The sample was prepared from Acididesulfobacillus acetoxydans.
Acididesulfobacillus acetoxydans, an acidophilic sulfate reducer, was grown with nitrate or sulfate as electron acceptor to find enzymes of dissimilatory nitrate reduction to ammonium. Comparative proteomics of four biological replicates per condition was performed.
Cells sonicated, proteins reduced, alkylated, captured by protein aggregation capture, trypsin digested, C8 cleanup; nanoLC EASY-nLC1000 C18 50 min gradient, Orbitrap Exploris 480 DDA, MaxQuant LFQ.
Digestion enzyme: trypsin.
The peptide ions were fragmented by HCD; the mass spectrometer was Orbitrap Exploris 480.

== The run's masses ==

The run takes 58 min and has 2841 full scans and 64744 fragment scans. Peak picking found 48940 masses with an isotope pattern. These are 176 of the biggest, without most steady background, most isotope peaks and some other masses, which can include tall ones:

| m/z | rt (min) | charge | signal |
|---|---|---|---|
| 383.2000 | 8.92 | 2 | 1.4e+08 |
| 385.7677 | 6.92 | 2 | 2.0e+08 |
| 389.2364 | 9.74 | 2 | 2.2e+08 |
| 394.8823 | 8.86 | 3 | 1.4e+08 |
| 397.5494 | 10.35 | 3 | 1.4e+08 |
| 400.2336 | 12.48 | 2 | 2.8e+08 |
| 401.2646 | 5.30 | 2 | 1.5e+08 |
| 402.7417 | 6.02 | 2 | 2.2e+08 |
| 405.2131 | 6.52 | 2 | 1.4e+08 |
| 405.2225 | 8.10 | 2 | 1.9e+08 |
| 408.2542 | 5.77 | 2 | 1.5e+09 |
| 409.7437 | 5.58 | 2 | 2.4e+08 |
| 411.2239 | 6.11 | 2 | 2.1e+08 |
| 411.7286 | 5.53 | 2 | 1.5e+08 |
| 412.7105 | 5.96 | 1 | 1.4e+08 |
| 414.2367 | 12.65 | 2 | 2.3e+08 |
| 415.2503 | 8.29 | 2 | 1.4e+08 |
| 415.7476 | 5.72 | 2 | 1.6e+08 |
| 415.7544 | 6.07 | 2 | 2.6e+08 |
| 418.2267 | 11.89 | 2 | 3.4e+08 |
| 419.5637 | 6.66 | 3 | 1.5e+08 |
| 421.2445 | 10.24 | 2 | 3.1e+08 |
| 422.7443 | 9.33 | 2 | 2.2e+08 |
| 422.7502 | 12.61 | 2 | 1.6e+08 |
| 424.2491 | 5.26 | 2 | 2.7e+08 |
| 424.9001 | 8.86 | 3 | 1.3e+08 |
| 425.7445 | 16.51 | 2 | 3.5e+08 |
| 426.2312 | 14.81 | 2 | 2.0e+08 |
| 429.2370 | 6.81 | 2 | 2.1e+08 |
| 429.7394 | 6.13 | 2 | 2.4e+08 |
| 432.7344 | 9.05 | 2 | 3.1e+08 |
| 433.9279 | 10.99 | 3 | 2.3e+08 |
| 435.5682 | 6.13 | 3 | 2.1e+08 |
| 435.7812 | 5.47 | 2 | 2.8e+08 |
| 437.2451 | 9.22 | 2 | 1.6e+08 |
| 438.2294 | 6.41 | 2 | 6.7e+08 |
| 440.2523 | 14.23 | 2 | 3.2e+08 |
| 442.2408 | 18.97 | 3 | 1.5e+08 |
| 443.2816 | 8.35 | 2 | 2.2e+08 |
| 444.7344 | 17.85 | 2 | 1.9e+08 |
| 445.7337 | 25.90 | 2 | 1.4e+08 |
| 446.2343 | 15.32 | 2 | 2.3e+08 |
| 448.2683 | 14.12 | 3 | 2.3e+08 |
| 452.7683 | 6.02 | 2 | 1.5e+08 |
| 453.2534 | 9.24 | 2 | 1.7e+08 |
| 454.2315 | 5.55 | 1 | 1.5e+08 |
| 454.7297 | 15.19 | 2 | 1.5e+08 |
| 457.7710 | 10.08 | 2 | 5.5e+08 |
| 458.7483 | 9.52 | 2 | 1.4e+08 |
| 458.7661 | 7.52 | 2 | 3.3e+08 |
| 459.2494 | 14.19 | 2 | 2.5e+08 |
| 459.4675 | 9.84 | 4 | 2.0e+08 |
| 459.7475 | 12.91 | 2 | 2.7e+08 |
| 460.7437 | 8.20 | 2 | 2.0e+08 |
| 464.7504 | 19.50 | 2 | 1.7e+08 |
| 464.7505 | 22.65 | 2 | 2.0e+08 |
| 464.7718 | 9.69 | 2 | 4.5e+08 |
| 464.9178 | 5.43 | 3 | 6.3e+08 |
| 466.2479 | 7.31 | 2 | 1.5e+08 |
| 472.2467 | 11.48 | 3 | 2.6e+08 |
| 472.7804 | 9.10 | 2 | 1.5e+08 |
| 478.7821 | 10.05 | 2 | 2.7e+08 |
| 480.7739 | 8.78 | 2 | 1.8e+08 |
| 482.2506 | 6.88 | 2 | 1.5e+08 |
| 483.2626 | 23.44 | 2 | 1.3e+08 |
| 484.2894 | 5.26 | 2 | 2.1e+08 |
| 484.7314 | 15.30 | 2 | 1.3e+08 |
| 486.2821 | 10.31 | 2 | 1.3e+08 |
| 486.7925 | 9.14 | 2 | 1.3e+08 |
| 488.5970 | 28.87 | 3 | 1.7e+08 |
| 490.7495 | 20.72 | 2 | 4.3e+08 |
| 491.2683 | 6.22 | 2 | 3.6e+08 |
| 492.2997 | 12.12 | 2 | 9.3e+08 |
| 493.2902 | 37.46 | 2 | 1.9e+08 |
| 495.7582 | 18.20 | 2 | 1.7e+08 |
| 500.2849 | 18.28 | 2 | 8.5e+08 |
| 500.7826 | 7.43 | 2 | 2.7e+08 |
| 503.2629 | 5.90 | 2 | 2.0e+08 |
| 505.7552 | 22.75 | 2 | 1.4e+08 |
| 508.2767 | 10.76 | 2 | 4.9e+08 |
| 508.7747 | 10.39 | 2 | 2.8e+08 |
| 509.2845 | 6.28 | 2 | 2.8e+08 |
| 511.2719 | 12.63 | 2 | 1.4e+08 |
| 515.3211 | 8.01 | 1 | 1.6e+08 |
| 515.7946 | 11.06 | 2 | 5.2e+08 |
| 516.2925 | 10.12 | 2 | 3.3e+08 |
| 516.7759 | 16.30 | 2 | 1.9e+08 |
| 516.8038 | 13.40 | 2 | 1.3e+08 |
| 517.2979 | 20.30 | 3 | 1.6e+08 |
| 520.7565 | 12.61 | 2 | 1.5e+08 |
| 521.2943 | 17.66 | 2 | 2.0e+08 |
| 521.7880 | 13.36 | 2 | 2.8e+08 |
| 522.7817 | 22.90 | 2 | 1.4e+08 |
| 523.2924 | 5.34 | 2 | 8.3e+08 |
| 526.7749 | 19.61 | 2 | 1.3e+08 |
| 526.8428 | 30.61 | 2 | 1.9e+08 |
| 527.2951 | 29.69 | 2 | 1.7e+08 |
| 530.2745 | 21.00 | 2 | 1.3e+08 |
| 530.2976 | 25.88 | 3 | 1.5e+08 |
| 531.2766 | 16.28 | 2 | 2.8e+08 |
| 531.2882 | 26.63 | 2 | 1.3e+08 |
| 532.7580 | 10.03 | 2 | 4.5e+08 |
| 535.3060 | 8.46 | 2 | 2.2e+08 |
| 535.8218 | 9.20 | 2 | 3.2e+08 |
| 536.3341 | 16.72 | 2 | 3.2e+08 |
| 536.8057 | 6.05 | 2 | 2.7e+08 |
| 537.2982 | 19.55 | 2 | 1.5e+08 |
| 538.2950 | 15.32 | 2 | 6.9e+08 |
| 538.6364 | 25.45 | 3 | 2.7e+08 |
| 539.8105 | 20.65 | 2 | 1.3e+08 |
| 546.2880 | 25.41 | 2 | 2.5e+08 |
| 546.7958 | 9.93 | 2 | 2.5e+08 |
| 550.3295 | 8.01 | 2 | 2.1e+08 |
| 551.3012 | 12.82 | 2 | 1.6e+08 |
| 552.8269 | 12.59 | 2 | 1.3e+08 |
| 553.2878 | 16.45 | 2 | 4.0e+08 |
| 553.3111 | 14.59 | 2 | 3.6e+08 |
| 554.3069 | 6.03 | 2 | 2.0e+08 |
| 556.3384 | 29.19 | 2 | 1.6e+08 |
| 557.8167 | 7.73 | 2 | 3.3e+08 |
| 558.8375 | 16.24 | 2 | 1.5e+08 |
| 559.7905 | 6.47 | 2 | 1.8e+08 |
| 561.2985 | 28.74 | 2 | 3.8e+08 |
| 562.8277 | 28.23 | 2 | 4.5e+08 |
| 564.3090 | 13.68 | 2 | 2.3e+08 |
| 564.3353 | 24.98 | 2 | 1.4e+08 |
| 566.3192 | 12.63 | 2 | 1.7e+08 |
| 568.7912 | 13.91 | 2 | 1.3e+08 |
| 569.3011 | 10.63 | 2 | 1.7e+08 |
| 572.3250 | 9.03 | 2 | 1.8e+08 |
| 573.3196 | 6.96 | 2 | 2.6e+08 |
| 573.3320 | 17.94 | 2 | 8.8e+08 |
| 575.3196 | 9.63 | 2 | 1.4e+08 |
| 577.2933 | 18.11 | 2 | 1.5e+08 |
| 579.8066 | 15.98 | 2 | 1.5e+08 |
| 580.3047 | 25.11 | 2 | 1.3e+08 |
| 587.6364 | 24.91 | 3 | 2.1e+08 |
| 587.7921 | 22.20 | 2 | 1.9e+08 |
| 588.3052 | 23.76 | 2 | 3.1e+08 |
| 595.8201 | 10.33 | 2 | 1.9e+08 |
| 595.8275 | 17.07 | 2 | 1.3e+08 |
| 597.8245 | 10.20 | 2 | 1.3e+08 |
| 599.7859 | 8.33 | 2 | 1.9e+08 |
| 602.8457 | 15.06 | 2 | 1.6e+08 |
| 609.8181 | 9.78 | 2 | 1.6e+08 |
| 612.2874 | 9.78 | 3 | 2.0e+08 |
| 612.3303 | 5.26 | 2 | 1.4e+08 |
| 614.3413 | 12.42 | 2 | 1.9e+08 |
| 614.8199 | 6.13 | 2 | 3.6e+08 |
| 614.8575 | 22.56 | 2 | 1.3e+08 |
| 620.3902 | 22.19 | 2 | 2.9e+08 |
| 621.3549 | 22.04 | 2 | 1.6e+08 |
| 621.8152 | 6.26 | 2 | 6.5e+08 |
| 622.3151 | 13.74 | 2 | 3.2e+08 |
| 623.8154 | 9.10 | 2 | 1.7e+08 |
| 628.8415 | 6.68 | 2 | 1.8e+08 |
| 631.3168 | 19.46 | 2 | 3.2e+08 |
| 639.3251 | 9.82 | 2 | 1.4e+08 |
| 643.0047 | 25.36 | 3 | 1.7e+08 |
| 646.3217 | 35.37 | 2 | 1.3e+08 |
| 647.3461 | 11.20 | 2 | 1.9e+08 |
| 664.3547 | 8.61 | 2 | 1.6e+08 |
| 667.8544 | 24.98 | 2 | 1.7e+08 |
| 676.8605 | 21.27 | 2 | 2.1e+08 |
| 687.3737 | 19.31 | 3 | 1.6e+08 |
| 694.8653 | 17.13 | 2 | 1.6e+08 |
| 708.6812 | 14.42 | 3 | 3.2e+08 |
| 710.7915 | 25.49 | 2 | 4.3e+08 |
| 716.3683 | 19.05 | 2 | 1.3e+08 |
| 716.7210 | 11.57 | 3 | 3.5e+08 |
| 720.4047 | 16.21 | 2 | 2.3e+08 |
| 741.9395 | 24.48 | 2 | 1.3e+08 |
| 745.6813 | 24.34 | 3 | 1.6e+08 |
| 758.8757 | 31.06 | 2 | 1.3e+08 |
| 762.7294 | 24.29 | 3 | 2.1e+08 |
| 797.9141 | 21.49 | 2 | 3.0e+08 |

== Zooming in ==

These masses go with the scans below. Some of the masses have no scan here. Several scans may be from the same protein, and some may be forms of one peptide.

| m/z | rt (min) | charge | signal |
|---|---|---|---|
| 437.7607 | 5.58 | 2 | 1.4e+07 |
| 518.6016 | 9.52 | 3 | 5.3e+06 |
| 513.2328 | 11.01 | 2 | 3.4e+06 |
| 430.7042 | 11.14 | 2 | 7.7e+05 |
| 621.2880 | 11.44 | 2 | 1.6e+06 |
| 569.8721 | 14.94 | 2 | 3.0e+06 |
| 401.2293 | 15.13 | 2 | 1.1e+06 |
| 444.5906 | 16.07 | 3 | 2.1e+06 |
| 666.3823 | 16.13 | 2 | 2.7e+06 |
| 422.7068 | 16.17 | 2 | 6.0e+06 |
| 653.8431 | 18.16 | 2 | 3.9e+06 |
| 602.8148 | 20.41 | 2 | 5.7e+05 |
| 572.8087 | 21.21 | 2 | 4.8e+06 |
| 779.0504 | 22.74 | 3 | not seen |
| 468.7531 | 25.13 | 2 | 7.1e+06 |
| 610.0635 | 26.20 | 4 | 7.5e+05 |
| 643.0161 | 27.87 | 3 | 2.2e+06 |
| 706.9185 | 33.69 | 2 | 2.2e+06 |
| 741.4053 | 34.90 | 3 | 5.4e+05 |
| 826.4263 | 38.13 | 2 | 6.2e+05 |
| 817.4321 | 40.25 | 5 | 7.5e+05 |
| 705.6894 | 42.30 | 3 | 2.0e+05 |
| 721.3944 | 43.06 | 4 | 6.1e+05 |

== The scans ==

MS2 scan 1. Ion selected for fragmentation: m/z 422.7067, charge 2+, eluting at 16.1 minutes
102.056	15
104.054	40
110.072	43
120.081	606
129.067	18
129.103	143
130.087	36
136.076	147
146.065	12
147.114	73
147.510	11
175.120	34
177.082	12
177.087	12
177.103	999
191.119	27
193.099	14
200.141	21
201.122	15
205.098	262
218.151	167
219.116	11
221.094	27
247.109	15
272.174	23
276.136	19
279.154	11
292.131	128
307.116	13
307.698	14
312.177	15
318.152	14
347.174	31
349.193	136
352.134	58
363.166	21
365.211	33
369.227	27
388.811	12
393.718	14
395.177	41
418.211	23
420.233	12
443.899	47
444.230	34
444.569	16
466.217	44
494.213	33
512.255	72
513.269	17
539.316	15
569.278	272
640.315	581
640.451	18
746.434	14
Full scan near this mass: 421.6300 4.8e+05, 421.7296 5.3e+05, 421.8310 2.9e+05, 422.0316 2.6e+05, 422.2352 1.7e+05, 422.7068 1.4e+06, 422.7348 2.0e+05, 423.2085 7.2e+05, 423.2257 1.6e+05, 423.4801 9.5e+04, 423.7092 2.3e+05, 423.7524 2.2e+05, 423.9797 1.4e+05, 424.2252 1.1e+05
Possible sequences:
- GFAGYMAK (confidence 0.99)
Peak labels: 104.054 immonium M; 120.081 immonium F; 129.067 int(AG); 129.103 y1-H2O+; 130.087 y1-NH3+; 136.076 immonium Y; 147.114 y1+; 177.103 a2+; 193.099 int(GY-CO); 200.141 y2-H2O+; 201.122 y2-NH3+; 205.098 b2+; 218.151 y2+; 221.094 int(GY); 276.136 b3+; 292.131 int(AGY); 349.193 y3+; 352.134 int(GYM); 512.255 y4+; 569.278 y5+; 640.315 y6+

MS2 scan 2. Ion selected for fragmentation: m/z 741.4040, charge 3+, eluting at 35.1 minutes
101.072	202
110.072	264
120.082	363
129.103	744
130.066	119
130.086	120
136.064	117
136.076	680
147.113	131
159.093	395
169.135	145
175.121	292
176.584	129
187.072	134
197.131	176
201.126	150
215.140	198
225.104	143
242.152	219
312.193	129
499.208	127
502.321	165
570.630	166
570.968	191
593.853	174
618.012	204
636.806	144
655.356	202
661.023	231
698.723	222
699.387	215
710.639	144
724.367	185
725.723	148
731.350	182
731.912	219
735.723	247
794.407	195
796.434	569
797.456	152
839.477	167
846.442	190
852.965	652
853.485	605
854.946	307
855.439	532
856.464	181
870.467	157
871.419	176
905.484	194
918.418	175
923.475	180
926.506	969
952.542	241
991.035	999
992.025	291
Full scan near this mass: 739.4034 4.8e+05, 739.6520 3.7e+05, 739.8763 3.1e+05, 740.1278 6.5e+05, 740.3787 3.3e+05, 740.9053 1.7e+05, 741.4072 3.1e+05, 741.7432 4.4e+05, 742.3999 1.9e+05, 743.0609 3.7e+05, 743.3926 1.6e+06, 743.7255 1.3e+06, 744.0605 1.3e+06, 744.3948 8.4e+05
Possible sequences:
- GAIEFLEEFKRGQGTLTLGR (confidence 0.90)
Peak labels: 101.072 a2+; 120.082 immonium F; 175.121 y1+; 242.152 b3+; 593.853 y11++; 661.023 y17+++; 698.723 y18+++; 731.912 y13++; 735.723 p-NH3+++; 796.434 y14++; 852.965 y15++; 871.419 b8-H2O+; 926.506 y16++; 991.035 y17++

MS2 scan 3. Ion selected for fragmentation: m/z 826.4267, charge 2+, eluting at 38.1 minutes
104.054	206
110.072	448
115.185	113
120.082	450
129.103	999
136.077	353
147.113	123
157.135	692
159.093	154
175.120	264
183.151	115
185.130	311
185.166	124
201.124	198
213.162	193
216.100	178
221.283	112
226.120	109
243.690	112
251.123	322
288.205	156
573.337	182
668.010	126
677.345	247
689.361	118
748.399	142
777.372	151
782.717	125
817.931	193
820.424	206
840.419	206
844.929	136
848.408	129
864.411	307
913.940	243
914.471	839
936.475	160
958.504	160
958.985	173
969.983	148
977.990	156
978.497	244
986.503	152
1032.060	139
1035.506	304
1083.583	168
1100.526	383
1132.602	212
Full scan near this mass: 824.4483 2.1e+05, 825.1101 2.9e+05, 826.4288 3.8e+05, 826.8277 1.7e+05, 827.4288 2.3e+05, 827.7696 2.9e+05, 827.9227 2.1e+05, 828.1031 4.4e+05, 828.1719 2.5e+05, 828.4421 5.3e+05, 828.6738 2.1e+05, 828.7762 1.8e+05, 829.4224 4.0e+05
Possible sequences: no confident match

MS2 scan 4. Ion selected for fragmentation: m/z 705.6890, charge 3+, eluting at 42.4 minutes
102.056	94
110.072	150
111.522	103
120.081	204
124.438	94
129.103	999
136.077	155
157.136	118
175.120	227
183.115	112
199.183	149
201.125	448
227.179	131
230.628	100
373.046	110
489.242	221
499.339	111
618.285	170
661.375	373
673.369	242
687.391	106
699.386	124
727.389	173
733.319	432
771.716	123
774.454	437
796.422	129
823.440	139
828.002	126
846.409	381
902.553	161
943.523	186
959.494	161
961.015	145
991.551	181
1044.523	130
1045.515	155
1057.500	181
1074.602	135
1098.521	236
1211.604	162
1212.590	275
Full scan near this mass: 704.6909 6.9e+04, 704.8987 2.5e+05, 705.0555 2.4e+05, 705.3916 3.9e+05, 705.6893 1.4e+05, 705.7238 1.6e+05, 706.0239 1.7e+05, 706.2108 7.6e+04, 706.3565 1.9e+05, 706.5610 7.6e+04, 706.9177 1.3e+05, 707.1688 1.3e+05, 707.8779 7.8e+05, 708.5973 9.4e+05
Possible sequences:
- LQQMAQDLEVLLDEGEAGR (confidence 0.90)
Peak labels: 102.056 immonium E; 175.120 y1+; 489.242 y5+; 618.285 y6+; 733.319 y7+; 846.409 y8+; 959.494 y9+; 1057.500 b9+

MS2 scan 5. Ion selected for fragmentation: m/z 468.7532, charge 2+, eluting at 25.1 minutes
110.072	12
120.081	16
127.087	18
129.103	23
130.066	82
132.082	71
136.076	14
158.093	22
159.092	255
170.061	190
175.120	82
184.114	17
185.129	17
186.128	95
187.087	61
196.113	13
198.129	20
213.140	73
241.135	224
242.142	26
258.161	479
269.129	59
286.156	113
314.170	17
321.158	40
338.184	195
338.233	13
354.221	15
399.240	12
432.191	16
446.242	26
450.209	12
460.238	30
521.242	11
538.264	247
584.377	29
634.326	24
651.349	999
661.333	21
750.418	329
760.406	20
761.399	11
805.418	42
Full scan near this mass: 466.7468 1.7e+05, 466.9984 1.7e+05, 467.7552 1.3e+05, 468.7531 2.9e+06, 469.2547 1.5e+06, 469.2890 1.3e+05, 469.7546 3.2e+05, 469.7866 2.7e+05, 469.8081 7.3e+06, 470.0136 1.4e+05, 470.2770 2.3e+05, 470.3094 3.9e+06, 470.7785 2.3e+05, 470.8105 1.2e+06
Possible sequences:
- WVLAEYR (confidence 0.99)
Peak labels: 136.076 immonium Y; 158.093 y1-NH3+; 159.092 immonium W; 175.120 y1+; 185.129 int(LA); 258.161 a2+; 286.156 b2+; 314.170 int(LAE); 321.158 y2-NH3+; 338.184 y2+; 399.240 b3+; 460.238 p-NH3++; 521.242 y4-NH3+; 538.264 y4+; 634.326 y5-NH3+; 651.349 y5+; 750.418 y6+

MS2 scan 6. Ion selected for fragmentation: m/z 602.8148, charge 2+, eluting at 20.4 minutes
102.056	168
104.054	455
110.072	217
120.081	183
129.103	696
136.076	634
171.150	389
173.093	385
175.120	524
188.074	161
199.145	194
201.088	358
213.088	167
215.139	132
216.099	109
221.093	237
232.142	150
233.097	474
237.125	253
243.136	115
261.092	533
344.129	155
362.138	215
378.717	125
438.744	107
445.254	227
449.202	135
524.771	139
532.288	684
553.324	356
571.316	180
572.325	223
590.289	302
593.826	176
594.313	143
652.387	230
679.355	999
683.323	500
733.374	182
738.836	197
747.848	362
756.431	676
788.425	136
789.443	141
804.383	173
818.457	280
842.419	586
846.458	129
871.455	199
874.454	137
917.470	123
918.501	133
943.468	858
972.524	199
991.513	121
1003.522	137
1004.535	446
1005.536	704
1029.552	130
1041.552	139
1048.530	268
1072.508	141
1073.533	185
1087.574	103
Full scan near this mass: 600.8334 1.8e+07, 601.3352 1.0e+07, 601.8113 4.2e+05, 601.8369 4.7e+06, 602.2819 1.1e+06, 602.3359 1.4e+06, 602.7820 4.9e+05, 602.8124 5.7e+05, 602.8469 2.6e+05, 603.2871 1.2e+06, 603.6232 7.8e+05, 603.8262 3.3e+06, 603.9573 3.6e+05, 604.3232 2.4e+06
Possible sequences:
- YGLDPQEAALK (confidence 0.90)
Peak labels: 102.056 immonium E; 129.103 y1-H2O+; 136.076 immonium Y; 221.093 b2+; 378.717 y7++; 449.202 b4+; 594.313 p-NH3++; 756.431 y7+; 871.455 y8+; 1041.552 y10+
Probably co-isolated: METYFSGNVR (2+, m/z 602.28): 175.120 y1+; 261.092 b2+; 362.138 b3+; 445.254 y4+; 532.288 y5+; 679.355 y6+; 842.419 y7+; 943.468 y8+; 1072.508 y9+

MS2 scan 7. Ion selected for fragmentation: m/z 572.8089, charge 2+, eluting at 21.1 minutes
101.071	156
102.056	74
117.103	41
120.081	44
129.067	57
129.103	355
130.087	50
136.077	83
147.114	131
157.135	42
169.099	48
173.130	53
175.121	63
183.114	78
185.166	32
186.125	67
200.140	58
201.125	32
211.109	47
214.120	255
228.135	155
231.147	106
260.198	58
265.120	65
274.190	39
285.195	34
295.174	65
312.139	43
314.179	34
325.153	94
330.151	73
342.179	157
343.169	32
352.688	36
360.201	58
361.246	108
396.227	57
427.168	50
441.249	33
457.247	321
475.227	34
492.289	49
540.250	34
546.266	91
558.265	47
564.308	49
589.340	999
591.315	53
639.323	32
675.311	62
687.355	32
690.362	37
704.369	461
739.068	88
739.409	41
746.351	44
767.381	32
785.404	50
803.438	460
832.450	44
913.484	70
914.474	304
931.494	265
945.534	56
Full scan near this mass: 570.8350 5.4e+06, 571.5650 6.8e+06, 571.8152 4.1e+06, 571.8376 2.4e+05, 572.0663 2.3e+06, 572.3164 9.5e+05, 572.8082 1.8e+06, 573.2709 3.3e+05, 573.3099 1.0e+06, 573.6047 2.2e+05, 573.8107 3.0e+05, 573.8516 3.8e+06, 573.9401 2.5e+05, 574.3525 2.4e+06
Possible sequences:
- GGVQVDPMTLK (confidence 0.99)
Peak labels: 101.071 immonium Q; 129.103 y1-H2O+; 130.087 y1-NH3+; 147.114 y1+; 186.125 a3+; 200.140 int(VQ-CO); 214.120 b3+; 228.135 int(VQ); 260.198 y2+; 295.174 y5++; 312.139 int(PMT-H2O); 325.153 b4-NH3+; 330.151 int(PMT); 342.179 b4+; 352.688 y6++; 361.246 y3+; 441.249 b5+; 457.247 y8-H2O++; 492.289 y4+; 589.340 y5+; 704.369 y6+; 803.438 y7+; 913.484 y8-H2O+; 914.474 y8-NH3+; 931.494 y8+

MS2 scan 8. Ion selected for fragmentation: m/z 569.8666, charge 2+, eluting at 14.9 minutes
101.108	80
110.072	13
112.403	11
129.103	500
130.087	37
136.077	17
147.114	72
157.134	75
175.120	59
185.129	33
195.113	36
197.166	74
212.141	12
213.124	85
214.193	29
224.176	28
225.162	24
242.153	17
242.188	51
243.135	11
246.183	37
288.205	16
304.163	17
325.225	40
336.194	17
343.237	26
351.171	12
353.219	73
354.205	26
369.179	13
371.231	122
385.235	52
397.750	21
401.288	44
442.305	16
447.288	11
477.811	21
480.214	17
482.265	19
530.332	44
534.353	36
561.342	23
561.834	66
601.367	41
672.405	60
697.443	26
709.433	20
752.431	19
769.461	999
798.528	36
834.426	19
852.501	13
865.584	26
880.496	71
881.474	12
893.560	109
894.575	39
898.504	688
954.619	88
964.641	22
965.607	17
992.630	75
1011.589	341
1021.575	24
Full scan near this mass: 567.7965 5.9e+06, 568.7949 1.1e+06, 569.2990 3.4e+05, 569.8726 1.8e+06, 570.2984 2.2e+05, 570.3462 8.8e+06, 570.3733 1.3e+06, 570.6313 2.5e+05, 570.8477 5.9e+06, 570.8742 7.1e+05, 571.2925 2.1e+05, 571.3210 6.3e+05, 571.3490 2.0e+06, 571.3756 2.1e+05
Possible sequences:
- ALGVTRVPVVK (confidence 0.90)
Peak labels: 101.108 immonium K; 129.103 y1-H2O+; 130.087 y1-NH3+; 147.114 y1+; 157.134 a2+; 185.129 b2+; 242.153 b3+; 246.183 y2+; 397.750 b8++; 442.305 y4+; 447.288 b9++; 477.811 y9++; 534.353 y10++; 697.443 b7+; 798.528 y7+; 893.560 b9+; 954.619 y9+; 964.641 a10+; 992.630 b10+
Probably co-isolated: KIEPAAEIIR (2+, m/z 570.35): 175.120 y1+; 242.188 b2+; 288.205 y2+; 371.231 b3+; 401.288 y3+; 530.332 y4+; 601.367 y5+; 672.405 y6+; 769.461 y7+; 898.504 y8+; 1011.589 y9+

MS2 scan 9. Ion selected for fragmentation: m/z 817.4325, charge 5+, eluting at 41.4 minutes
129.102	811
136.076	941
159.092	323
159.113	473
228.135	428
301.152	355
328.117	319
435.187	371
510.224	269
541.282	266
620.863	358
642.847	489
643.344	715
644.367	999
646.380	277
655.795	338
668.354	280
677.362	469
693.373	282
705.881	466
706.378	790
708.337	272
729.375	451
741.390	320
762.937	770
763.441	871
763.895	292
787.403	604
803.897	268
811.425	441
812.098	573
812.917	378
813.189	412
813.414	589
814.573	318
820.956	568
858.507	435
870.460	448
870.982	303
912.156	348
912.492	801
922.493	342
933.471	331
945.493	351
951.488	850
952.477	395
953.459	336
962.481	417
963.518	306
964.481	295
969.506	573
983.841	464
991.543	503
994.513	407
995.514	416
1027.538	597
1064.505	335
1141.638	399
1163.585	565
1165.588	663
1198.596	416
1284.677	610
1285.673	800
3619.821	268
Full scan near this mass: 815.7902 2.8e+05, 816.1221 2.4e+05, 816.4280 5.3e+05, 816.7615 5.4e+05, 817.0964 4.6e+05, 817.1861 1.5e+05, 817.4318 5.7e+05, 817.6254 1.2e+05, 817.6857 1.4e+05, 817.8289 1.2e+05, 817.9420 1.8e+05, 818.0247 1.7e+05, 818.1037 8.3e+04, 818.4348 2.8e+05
Possible sequences:
- GGVQVDPMTLKTNLEHVYLGGDALYGPSTVVESIAHGTR via the M+1 peak (confidence 0.55)
- other (confidence 0.45)
Peak labels: 136.076 immonium Y; 228.135 int(LGG); 541.282 y5+; 668.354 y13-H2O++; 677.362 y13++; 705.881 y14++; 706.378 y14++ isotope; 741.390 y7+; 787.403 y15++; 870.460 y8+; 951.488 y9-H2O+; 952.477 y27+++; 969.506 y9+; 1198.596 b23++

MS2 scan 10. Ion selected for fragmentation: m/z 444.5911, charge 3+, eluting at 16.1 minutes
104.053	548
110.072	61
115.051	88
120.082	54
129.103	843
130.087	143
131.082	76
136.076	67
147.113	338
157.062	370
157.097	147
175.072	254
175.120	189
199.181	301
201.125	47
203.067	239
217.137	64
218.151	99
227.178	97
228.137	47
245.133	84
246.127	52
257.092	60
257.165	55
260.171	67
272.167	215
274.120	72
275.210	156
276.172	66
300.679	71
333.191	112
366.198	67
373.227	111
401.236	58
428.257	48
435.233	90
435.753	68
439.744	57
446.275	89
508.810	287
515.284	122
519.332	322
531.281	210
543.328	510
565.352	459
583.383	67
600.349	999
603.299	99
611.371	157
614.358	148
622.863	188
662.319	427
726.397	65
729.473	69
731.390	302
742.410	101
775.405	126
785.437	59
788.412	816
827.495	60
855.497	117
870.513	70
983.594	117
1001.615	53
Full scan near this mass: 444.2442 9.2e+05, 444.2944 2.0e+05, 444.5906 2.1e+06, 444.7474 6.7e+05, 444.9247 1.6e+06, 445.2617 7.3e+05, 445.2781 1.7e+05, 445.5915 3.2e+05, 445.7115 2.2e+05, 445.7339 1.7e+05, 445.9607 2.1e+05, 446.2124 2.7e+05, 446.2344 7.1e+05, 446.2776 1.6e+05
Possible sequences:
- SDIMRPIPFKK (confidence 0.99)
Peak labels: 104.053 immonium M; 120.082 immonium F; 129.103 y1-H2O+; 130.087 y1-NH3+; 147.113 y1+; 175.072 a2+; 203.067 b2+; 260.171 y4++; 275.210 y2+; 373.227 int(PFK); 401.236 int(IMR); 508.810 y8++; 519.332 y4+; 565.352 y9++; 603.299 b5+; 614.358 y10-NH3++; 622.863 y10++; 729.473 y6+
Probably co-isolated: VGMGPLSAR (2+, m/z 444.25): 157.097 b2+; 175.120 y1+; 333.191 y3+; 446.275 y4+; 543.328 y5+; 600.349 y6+; 731.390 y7+; 788.412 y8+

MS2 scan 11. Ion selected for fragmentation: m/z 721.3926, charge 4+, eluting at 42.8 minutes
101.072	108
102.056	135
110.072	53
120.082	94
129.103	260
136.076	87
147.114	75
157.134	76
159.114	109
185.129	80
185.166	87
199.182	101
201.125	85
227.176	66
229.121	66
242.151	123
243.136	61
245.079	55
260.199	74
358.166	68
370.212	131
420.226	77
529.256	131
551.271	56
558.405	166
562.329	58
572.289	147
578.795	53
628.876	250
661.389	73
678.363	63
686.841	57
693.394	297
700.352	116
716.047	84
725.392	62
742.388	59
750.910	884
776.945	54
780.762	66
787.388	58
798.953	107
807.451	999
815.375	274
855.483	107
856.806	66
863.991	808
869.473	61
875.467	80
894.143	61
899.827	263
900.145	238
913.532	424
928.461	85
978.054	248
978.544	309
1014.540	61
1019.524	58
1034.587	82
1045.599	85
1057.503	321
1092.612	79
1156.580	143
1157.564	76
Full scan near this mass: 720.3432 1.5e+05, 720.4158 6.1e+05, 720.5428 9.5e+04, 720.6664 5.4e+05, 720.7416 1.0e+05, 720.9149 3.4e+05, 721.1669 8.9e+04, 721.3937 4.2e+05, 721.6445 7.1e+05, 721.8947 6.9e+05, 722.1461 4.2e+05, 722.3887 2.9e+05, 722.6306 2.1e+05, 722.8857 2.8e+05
Possible sequences:
- LQQMAQDLEVLLDEGEAGRIDLGKLK (confidence 0.99)
Peak labels: 101.072 immonium Q; 102.056 immonium E; 129.103 y1-H2O+; 147.114 y1+; 199.182 int(LL-CO); 201.125 int(DL-CO); 227.176 int(LL); 229.121 int(DL); 242.151 b2+; 243.136 int(LE); 245.079 int(DE); 260.199 y2+; 370.212 b3+; 558.405 y5+; 572.289 b5+; 628.876 y12++; 693.394 y13++; 700.352 b6+; 742.388 y14-NH3++; 750.910 y14++; 807.451 y15++; 815.375 b7+; 855.483 y16-NH3++; 863.991 y16++; 913.532 y17++; 928.461 b8+; 978.054 y18++; 1034.587 y19++; 1057.503 b9+; 1156.580 b10+

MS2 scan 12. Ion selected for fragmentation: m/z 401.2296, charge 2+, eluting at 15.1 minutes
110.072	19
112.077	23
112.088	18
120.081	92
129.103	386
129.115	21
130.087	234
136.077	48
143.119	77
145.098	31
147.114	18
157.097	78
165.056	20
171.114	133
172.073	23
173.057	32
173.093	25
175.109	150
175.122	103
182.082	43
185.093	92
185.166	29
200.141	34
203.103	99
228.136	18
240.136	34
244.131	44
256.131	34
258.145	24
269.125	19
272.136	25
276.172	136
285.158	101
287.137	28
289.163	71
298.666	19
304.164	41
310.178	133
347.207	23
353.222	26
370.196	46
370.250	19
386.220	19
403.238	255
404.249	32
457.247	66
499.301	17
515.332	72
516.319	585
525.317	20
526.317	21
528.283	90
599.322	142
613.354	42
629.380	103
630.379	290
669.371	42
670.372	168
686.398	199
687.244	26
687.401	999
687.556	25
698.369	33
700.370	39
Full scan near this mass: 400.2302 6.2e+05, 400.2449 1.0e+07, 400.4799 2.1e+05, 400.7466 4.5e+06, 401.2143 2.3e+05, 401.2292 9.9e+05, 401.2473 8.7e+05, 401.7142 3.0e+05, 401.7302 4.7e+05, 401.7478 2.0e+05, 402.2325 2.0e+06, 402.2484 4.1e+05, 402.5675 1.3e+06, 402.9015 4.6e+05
Possible sequences:
- DGILVER (confidence 0.35)
- NGIALDAK (confidence 0.10)
- other (confidence 0.55)
Peak labels (first sequence): 112.088 immonium R-NH3; 129.115 immonium R; 173.057 b2+; 175.122 y1+; 258.145 a3+; 287.137 y2-NH3+; 304.164 y2+; 403.238 y3+; 499.301 y4-NH3+; 516.319 y4+
Probably co-isolated: TTAAFKY (2+, m/z 401.21): 182.082 y1+; 203.103 b2+; 310.178 y2+; 457.247 y3+; 528.283 y4+; 599.322 y5+; 700.370 y6+

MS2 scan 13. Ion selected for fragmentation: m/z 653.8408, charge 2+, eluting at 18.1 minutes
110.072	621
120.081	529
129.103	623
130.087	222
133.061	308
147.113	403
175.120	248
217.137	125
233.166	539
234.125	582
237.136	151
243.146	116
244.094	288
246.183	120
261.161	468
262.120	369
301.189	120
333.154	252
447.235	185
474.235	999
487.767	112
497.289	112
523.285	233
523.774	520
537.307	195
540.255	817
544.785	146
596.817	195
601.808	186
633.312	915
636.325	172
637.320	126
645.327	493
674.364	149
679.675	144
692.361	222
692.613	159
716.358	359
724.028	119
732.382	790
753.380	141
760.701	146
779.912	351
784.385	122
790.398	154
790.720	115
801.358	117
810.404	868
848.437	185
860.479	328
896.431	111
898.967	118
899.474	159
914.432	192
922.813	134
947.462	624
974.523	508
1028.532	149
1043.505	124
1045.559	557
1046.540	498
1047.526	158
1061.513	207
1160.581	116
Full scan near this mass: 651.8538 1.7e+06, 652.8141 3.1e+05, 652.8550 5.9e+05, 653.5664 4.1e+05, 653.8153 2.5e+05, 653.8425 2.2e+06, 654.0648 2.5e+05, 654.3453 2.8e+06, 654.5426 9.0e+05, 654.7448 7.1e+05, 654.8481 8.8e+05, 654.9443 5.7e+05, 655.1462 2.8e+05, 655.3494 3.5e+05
Possible sequences:
- FIVHGTDGSFVK (confidence 0.90)
Peak labels: 110.072 immonium H; 120.081 immonium F; 129.103 y1-H2O+; 130.087 y1-NH3+; 147.113 y1+; 233.166 a2+; 237.136 int(VH); 246.183 y2+; 261.161 b2+; 474.235 y9++; 497.289 b4+; 523.774 y10++; 537.307 y5+; 645.327 p-NH3++; 753.380 y7+; 810.404 y8+; 896.431 b9-H2O+; 914.432 b9+; 947.462 y9+; 1028.532 y10-H2O+; 1043.505 b10-H2O+; 1046.540 y10+; 1061.513 b10+; 1160.581 b11+
Probably co-isolated: NFANKVWNASR (2+, m/z 653.84): 175.120 y1+; 262.120 b2+; 447.235 y4+; 633.312 y5+; 674.364 b6+; 732.382 y6+; 860.479 y7+; 974.523 y8+; 1045.559 y9+

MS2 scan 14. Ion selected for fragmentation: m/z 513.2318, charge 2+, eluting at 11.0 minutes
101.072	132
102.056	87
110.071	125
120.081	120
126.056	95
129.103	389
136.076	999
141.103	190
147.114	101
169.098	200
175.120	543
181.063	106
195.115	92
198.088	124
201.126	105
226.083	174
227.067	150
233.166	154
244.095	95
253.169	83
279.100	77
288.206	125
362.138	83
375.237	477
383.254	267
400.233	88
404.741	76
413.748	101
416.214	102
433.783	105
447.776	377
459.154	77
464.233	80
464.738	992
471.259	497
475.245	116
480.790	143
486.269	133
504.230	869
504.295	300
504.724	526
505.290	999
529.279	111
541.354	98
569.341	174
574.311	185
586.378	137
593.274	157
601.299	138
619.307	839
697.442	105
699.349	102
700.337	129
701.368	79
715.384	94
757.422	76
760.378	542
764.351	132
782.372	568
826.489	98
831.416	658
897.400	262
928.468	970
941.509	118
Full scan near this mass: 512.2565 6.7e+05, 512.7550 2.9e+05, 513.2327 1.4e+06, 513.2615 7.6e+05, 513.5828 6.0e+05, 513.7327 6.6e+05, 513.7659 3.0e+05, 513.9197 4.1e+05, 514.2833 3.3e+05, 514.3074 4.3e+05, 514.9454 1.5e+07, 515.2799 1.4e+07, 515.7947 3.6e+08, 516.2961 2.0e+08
Possible sequences:
- QDYDESIR (confidence 0.99)
Peak labels: 101.072 a1+; 102.056 immonium E; 136.076 immonium Y; 175.120 y1+; 226.083 b2-H2O+; 227.067 b2-NH3+; 244.095 b2+; 288.206 y2+; 375.237 y3+; 486.269 y4-H2O+; 504.230 p-H2O++; 504.724 p-NH3++; 601.299 y5-H2O+; 619.307 y5+; 782.372 y6+; 897.400 y7+

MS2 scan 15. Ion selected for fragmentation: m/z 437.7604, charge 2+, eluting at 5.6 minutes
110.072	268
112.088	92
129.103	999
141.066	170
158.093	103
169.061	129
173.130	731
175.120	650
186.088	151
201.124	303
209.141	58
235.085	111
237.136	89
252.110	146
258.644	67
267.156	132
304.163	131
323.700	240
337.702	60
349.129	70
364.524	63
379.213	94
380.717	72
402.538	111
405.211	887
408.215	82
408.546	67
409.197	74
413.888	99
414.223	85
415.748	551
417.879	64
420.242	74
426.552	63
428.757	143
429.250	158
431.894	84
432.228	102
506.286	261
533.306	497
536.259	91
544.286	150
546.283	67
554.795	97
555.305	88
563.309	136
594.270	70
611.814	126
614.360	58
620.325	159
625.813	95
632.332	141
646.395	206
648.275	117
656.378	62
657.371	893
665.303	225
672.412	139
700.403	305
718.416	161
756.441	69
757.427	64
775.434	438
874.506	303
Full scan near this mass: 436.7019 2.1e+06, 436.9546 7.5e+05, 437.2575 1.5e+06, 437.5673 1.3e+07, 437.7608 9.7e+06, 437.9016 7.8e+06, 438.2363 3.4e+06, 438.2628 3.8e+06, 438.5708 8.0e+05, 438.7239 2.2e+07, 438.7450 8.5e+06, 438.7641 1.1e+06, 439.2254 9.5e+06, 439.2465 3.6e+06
Possible sequences:
- TVLRTER (confidence 0.95)
Peak labels: 112.088 immonium R-NH3; 158.093 y1-NH3+; 173.130 a2+; 175.120 y1+; 201.124 b2+; 304.163 y2+; 337.702 y5++; 405.211 y3+; 428.757 p-H2O++; 429.250 p-NH3++; 544.286 y4-NH3+; 657.371 y5-NH3+; 700.403 b6+; 756.441 y6-NH3+
Probably co-isolated: ANNHVEIKTER (3+, m/z 437.57): 186.088 b2+; 533.306 y4+; 536.259 b5+; 646.395 y5+; 665.303 b6+; 775.434 y6+; 874.506 y7+

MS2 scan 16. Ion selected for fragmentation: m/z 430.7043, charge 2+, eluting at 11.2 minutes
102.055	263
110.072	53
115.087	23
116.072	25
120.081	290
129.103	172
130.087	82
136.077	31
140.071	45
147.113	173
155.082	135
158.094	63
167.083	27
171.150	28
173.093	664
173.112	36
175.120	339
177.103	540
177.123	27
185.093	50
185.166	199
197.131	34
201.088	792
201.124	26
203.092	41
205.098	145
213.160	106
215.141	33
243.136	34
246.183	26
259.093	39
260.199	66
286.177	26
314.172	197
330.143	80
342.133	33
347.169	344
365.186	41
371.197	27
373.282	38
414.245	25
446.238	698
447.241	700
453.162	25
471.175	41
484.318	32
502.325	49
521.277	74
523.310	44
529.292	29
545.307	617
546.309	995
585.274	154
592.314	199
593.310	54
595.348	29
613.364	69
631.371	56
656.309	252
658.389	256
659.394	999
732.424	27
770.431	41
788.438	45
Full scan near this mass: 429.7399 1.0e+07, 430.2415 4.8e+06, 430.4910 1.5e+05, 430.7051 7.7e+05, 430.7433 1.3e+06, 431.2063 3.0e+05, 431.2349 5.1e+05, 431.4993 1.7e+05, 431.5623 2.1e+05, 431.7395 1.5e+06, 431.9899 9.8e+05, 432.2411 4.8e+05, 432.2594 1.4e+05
Relative to scan 1, this peptide measures about 16.00 Da heavier. Shared peaks include that scan's b2+ and y1+. Shifted by that mass: scan 1's y3+ to 365.186, y5+ to 585.274, y6+ to 656.309.
Possible sequences:
- GFAGYM[Oxidation]AK (confidence 0.98)
Peak labels: 120.081 immonium F; 129.103 y1-H2O+; 130.087 y1-NH3+; 136.077 immonium Y; 147.113 y1+; 177.103 a2+; 201.124 y2-NH3+; 205.098 b2+; 365.186 y3+; 521.277 y5-CH4SO+; 585.274 y5+; 592.314 y6-CH4SO+; 656.309 y6+
Probably co-isolated: AEIVVGDR (2+, m/z 429.74): 175.120 y1+; 201.088 b2+; 314.172 b3+; 347.169 y3+; 446.238 y4+; 545.307 y5+; 658.389 y6+

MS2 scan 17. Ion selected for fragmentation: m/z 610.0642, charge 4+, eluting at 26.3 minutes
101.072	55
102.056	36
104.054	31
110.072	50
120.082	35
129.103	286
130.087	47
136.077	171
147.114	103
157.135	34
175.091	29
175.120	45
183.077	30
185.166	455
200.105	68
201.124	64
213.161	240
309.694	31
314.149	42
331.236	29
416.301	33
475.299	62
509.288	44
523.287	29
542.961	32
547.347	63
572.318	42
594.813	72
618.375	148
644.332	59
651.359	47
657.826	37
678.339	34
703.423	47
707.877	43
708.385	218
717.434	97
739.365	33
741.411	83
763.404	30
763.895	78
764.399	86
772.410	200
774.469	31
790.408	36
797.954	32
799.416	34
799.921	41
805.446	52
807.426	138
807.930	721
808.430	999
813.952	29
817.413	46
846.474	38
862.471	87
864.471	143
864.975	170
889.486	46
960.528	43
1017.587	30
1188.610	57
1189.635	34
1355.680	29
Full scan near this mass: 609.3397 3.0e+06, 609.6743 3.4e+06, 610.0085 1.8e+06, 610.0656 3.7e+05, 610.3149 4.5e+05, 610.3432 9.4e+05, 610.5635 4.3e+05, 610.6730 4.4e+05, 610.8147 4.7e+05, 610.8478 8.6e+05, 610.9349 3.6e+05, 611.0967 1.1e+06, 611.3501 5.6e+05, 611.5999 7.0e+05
Possible sequences:
- LKEESFSHDLQYADGVAMLKR (confidence 0.90)
Peak labels: 101.072 immonium Q; 102.056 immonium E; 104.054 immonium M; 110.072 immonium H; 120.082 immonium F; 136.077 immonium Y; 175.120 y1+; 309.694 y5++; 416.301 y3+; 547.347 y4+; 618.375 y5+; 657.826 b11++; 717.434 y6+; 739.365 b12++; 774.469 y7+; 799.921 y14-H2O++; 889.486 y8+; 960.528 y9+

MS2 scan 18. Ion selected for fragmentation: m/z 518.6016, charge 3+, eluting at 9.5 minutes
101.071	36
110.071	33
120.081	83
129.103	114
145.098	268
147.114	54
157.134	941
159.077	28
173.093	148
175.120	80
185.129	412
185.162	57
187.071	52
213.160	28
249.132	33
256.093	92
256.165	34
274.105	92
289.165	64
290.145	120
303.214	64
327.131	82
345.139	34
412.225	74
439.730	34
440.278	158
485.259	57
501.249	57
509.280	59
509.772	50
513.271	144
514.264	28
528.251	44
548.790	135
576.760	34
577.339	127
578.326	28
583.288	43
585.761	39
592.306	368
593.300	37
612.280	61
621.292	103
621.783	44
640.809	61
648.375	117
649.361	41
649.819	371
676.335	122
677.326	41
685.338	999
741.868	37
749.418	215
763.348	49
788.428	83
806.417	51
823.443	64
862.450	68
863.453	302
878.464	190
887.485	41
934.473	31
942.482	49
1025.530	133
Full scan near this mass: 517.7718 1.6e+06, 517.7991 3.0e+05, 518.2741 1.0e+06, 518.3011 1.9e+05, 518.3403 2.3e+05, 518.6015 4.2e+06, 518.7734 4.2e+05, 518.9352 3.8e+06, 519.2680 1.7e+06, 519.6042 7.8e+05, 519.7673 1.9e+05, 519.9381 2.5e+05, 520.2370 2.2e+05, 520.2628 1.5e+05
Possible sequences:
- ALADSAFETAHHRK (confidence 0.99)
Peak labels: 110.071 immonium H; 120.081 immonium F; 129.103 y1-H2O+; 145.098 int(TA-CO); 147.114 y1+; 157.134 a2+; 159.077 int(SA); 173.093 int(TA); 185.129 b2+; 187.071 int(AD); 256.093 int(ADS-H2O); 256.165 b3+; 274.105 int(ADS); 289.165 y4++; 303.214 y2+; 439.730 y7++; 440.278 y3+; 513.271 y8++; 548.790 y9++; 577.339 y4+; 583.288 y10-H2O++; 592.306 y10++; 640.809 y11-H2O++; 648.375 y5+; 649.819 y11++; 676.335 b7+; 685.338 y12++; 741.868 y13++; 749.418 y6+; 878.464 y7+; 1025.530 y8+

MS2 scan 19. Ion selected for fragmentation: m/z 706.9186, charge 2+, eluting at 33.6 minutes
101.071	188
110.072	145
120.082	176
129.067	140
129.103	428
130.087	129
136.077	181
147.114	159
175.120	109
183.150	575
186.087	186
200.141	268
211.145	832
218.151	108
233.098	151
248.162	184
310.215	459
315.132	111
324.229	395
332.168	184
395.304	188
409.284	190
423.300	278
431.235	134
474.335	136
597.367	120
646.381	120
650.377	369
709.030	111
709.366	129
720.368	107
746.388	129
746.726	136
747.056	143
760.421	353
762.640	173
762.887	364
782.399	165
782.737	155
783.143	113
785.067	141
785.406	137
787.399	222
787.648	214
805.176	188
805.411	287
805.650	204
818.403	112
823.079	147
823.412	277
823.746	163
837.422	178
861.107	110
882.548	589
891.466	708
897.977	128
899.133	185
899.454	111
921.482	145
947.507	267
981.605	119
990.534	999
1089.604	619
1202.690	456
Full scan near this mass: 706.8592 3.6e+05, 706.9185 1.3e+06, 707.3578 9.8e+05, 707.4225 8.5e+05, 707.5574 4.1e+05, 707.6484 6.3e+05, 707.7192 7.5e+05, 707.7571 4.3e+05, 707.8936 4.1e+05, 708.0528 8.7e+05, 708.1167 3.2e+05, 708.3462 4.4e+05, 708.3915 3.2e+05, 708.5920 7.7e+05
Possible sequences:
- LPLVVMNGDLLTK (confidence 0.99)
Peak labels: 129.103 y1-H2O+; 130.087 y1-NH3+; 147.114 y1+; 183.150 a2+; 211.145 b2+; 248.162 y2+; 310.215 int(PLV); 324.229 b3+; 395.304 a4+; 409.284 int(PLVV); 423.300 b4+; 474.335 y4+; 646.381 y6+; 650.377 y12++; 760.421 y7+; 891.466 y8+; 921.482 b9-H2O+; 990.534 y9+; 1089.604 y10+; 1202.690 y11+

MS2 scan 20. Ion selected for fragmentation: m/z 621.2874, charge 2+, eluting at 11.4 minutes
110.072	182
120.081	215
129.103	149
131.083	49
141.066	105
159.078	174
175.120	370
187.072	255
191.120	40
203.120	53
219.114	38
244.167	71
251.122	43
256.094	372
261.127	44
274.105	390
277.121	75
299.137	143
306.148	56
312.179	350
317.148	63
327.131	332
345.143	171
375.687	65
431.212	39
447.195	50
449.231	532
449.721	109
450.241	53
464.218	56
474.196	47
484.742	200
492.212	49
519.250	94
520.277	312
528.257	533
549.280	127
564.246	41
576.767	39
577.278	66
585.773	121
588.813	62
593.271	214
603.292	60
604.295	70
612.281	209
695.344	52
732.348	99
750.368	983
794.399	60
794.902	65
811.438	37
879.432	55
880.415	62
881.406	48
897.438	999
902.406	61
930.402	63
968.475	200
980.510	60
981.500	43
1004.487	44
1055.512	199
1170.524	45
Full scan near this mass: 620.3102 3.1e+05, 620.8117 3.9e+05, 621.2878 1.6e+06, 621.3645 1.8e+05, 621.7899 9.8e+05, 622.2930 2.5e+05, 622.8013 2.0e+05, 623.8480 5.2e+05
Possible sequences:
- ADSAFETAHHR (confidence 0.99)
Peak labels: 110.072 immonium H; 120.081 immonium F; 159.078 a2+; 175.120 y1+; 187.072 b2+; 191.120 int(AF-CO); 219.114 int(AF); 256.094 b3-H2O+; 274.105 b3+; 277.121 int(FE); 306.148 int(SAF); 312.179 y2+; 317.148 a4+; 327.131 b4-H2O+; 345.143 b4+; 375.687 y6++; 464.218 a5+; 474.196 b5-H2O+; 484.742 y8++; 492.212 b5+; 519.250 y9-H2O++; 520.277 y4+; 528.257 y9++; 576.767 y10-H2O++; 585.773 y10++; 604.295 y5-NH3+; 612.281 p-H2O++; 750.368 y6+; 879.432 y7-H2O+; 880.415 y7-NH3+; 897.438 y7+; 902.406 a9+; 930.402 b9+; 968.475 y8+; 1055.512 y9+; 1170.524 y10+

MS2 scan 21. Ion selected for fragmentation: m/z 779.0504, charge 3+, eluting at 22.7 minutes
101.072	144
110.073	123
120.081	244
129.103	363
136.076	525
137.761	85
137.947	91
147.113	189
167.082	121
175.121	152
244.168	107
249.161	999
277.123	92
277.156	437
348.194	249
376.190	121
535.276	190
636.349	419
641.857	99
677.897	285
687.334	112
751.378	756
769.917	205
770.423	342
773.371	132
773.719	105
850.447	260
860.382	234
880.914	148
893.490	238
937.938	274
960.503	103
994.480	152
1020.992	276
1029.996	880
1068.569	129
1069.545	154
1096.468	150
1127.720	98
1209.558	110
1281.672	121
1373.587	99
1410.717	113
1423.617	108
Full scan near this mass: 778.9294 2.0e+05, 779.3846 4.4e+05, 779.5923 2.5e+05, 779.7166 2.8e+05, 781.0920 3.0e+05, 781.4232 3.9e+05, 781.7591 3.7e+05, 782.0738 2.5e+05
Possible sequences:
- YIAIDDSHSSGPELVN[Deamidated]GEKFR (confidence 0.90)
Peak labels: 110.073 immonium H; 120.081 immonium F; 136.076 immonium Y; 175.121 y1+; 249.161 a2+; 277.156 b2+; 348.194 b3+; 376.190 y6++; 636.349 y5+; 751.378 y6+; 773.371 p-NH3+++; 850.447 y7+; 937.938 y17++; 994.480 y18++; 1020.992 y19-H2O++; 1029.996 y19++

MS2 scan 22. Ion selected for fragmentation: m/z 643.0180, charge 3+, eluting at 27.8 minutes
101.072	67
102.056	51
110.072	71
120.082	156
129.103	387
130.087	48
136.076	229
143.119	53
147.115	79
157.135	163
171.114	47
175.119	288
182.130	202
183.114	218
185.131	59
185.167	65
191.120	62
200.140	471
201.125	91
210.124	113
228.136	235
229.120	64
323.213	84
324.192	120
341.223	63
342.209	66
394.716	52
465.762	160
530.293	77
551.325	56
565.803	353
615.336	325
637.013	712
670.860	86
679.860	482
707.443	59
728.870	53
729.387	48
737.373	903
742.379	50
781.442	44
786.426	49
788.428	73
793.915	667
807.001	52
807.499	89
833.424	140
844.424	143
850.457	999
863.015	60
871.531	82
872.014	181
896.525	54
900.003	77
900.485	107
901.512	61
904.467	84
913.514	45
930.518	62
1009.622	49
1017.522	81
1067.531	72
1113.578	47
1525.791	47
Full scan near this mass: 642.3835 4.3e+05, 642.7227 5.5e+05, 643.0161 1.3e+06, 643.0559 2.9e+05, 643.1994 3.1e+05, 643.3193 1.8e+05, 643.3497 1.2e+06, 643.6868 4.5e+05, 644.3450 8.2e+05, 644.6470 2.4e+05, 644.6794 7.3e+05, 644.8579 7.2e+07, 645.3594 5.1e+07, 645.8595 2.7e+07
Possible sequences:
- QVLLDEVAEGNLTRVDR (confidence 0.99)
Peak labels: 101.072 a1+; 102.056 immonium E; 143.119 int(VA-CO); 171.114 int(VA); 175.119 y1+; 200.140 a2+; 201.125 int(LD-CO); 210.124 b2-H2O+; 228.136 b2+; 229.120 int(LD); 323.213 b3-H2O+; 324.192 b3-NH3+; 341.223 b3+; 465.762 y8++; 551.325 b5-H2O+; 565.803 y10++; 615.336 y11++; 637.013 p-H2O+++; 670.860 y12-H2O++; 679.860 y12++; 737.373 y13++; 793.915 y14++; 850.457 y15++; 930.518 y8+; 1113.578 y10-NH3+

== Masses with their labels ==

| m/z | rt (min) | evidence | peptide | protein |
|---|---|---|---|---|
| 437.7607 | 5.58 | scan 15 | TVLRTER | Aldehyde ferredoxin oxidoreductase (A0A8S0WN67) |
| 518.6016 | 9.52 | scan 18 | ALADSAFETAHHRK | Selenate reductase, YgfK subunit (A0A8S0Y4I8) |
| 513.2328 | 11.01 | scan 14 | QDYDESIR | Selenate reductase, YgfK subunit (A0A8S0Y4I8) |
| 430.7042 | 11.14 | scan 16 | GFAGYM[Oxidation]AK | Selenate reductase, YgfK subunit (A0A8S0Y4I8) |
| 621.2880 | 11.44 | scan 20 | ADSAFETAHHR | Selenate reductase, YgfK subunit (A0A8S0Y4I8) |
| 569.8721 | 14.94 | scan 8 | ALGVTRVPVVK | Aldehyde ferredoxin oxidoreductase (A0A8S0WN67) |
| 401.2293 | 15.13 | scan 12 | DGILVER (only a guess) | - |
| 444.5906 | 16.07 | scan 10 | SDIMRPIPFKK | Selenate reductase, YgfK subunit (A0A8S0Y4I8) |
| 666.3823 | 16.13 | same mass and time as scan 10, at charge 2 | SDIMRPIPFKK | Selenate reductase, YgfK subunit (A0A8S0Y4I8) |
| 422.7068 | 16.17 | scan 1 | GFAGYMAK | Selenate reductase, YgfK subunit (A0A8S0Y4I8) |
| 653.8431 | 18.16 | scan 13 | FIVHGTDGSFVK | Oxidoreductase domain protein (A0A8S0Y4U3) |
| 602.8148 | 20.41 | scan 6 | YGLDPQEAALK | Oxidoreductase domain protein (A0A8S0Y4U3) |
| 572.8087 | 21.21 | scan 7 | GGVQVDPMTLK | Selenate reductase, YgfK subunit (A0A8S0Y4I8) |
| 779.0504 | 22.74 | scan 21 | YIAIDDSHSSGPELVN[Deamidated]GEKFR | Aldehyde ferredoxin oxidoreductase (A0A8S0WN67) |
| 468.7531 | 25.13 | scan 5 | WVLAEYR | Selenate reductase, YgfK subunit (A0A8S0Y4I8) |
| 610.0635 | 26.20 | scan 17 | LKEESFSHDLQYADGVAMLKR | Selenate reductase, YgfK subunit (A0A8S0Y4I8) |
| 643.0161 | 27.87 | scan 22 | QVLLDEVAEGNLTRVDR | Selenate reductase, YgfK subunit (A0A8S0Y4I8) |
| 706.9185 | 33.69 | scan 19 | LPLVVMNGDLLTK | Mannose-1-phosphate guanyltransferase (A0A8S0WA67) |
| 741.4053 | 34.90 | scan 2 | GAIEFLEEFKRGQGTLTLGR | Selenate reductase, YgfK subunit (A0A8S0Y4I8) |
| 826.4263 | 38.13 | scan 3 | unlabelled | - |
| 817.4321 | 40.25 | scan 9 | GGVQVDPMTLKTNLEHVYLGGDALYGPSTVVESIAHGTR via the M+1 peak (uncertain) | Selenate reductase, YgfK subunit (A0A8S0Y4I8), if the peptide is right |
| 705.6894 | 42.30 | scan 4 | LQQMAQDLEVLLDEGEAGR | Selenate reductase, YgfK subunit (A0A8S0Y4I8) |
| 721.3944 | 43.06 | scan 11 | LQQMAQDLEVLLDEGEAGRIDLGKLK | Selenate reductase, YgfK subunit (A0A8S0Y4I8) |

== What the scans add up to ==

- Scans 1, 2, 4, 5, 7, 10, 11, 14, 16, 17, 18, 20 and 22: 12 peptides of Selenate reductase, YgfK subunit (DEACI_0297, A0A8S0Y4I8). These scans cover residues 2-12, 16-22, 183-199, 269-289, 388-427, 506-513, 525-532, 668-687 and 813-823 of its 1058 residues. Scan 9 may belong here too.
- Scans 6 and 13: 2 peptides of Oxidoreductase domain protein (DEACI_0486, A0A8S0Y4U3). These scans cover residues 242-264 of its 354 residues.
- Scans 8, 15 and 21: 3 peptides of Aldehyde ferredoxin oxidoreductase (DEACI_1412, A0A8S0WN67). These scans cover residues 198-218, 401-411 and 524-530 of its 573 residues.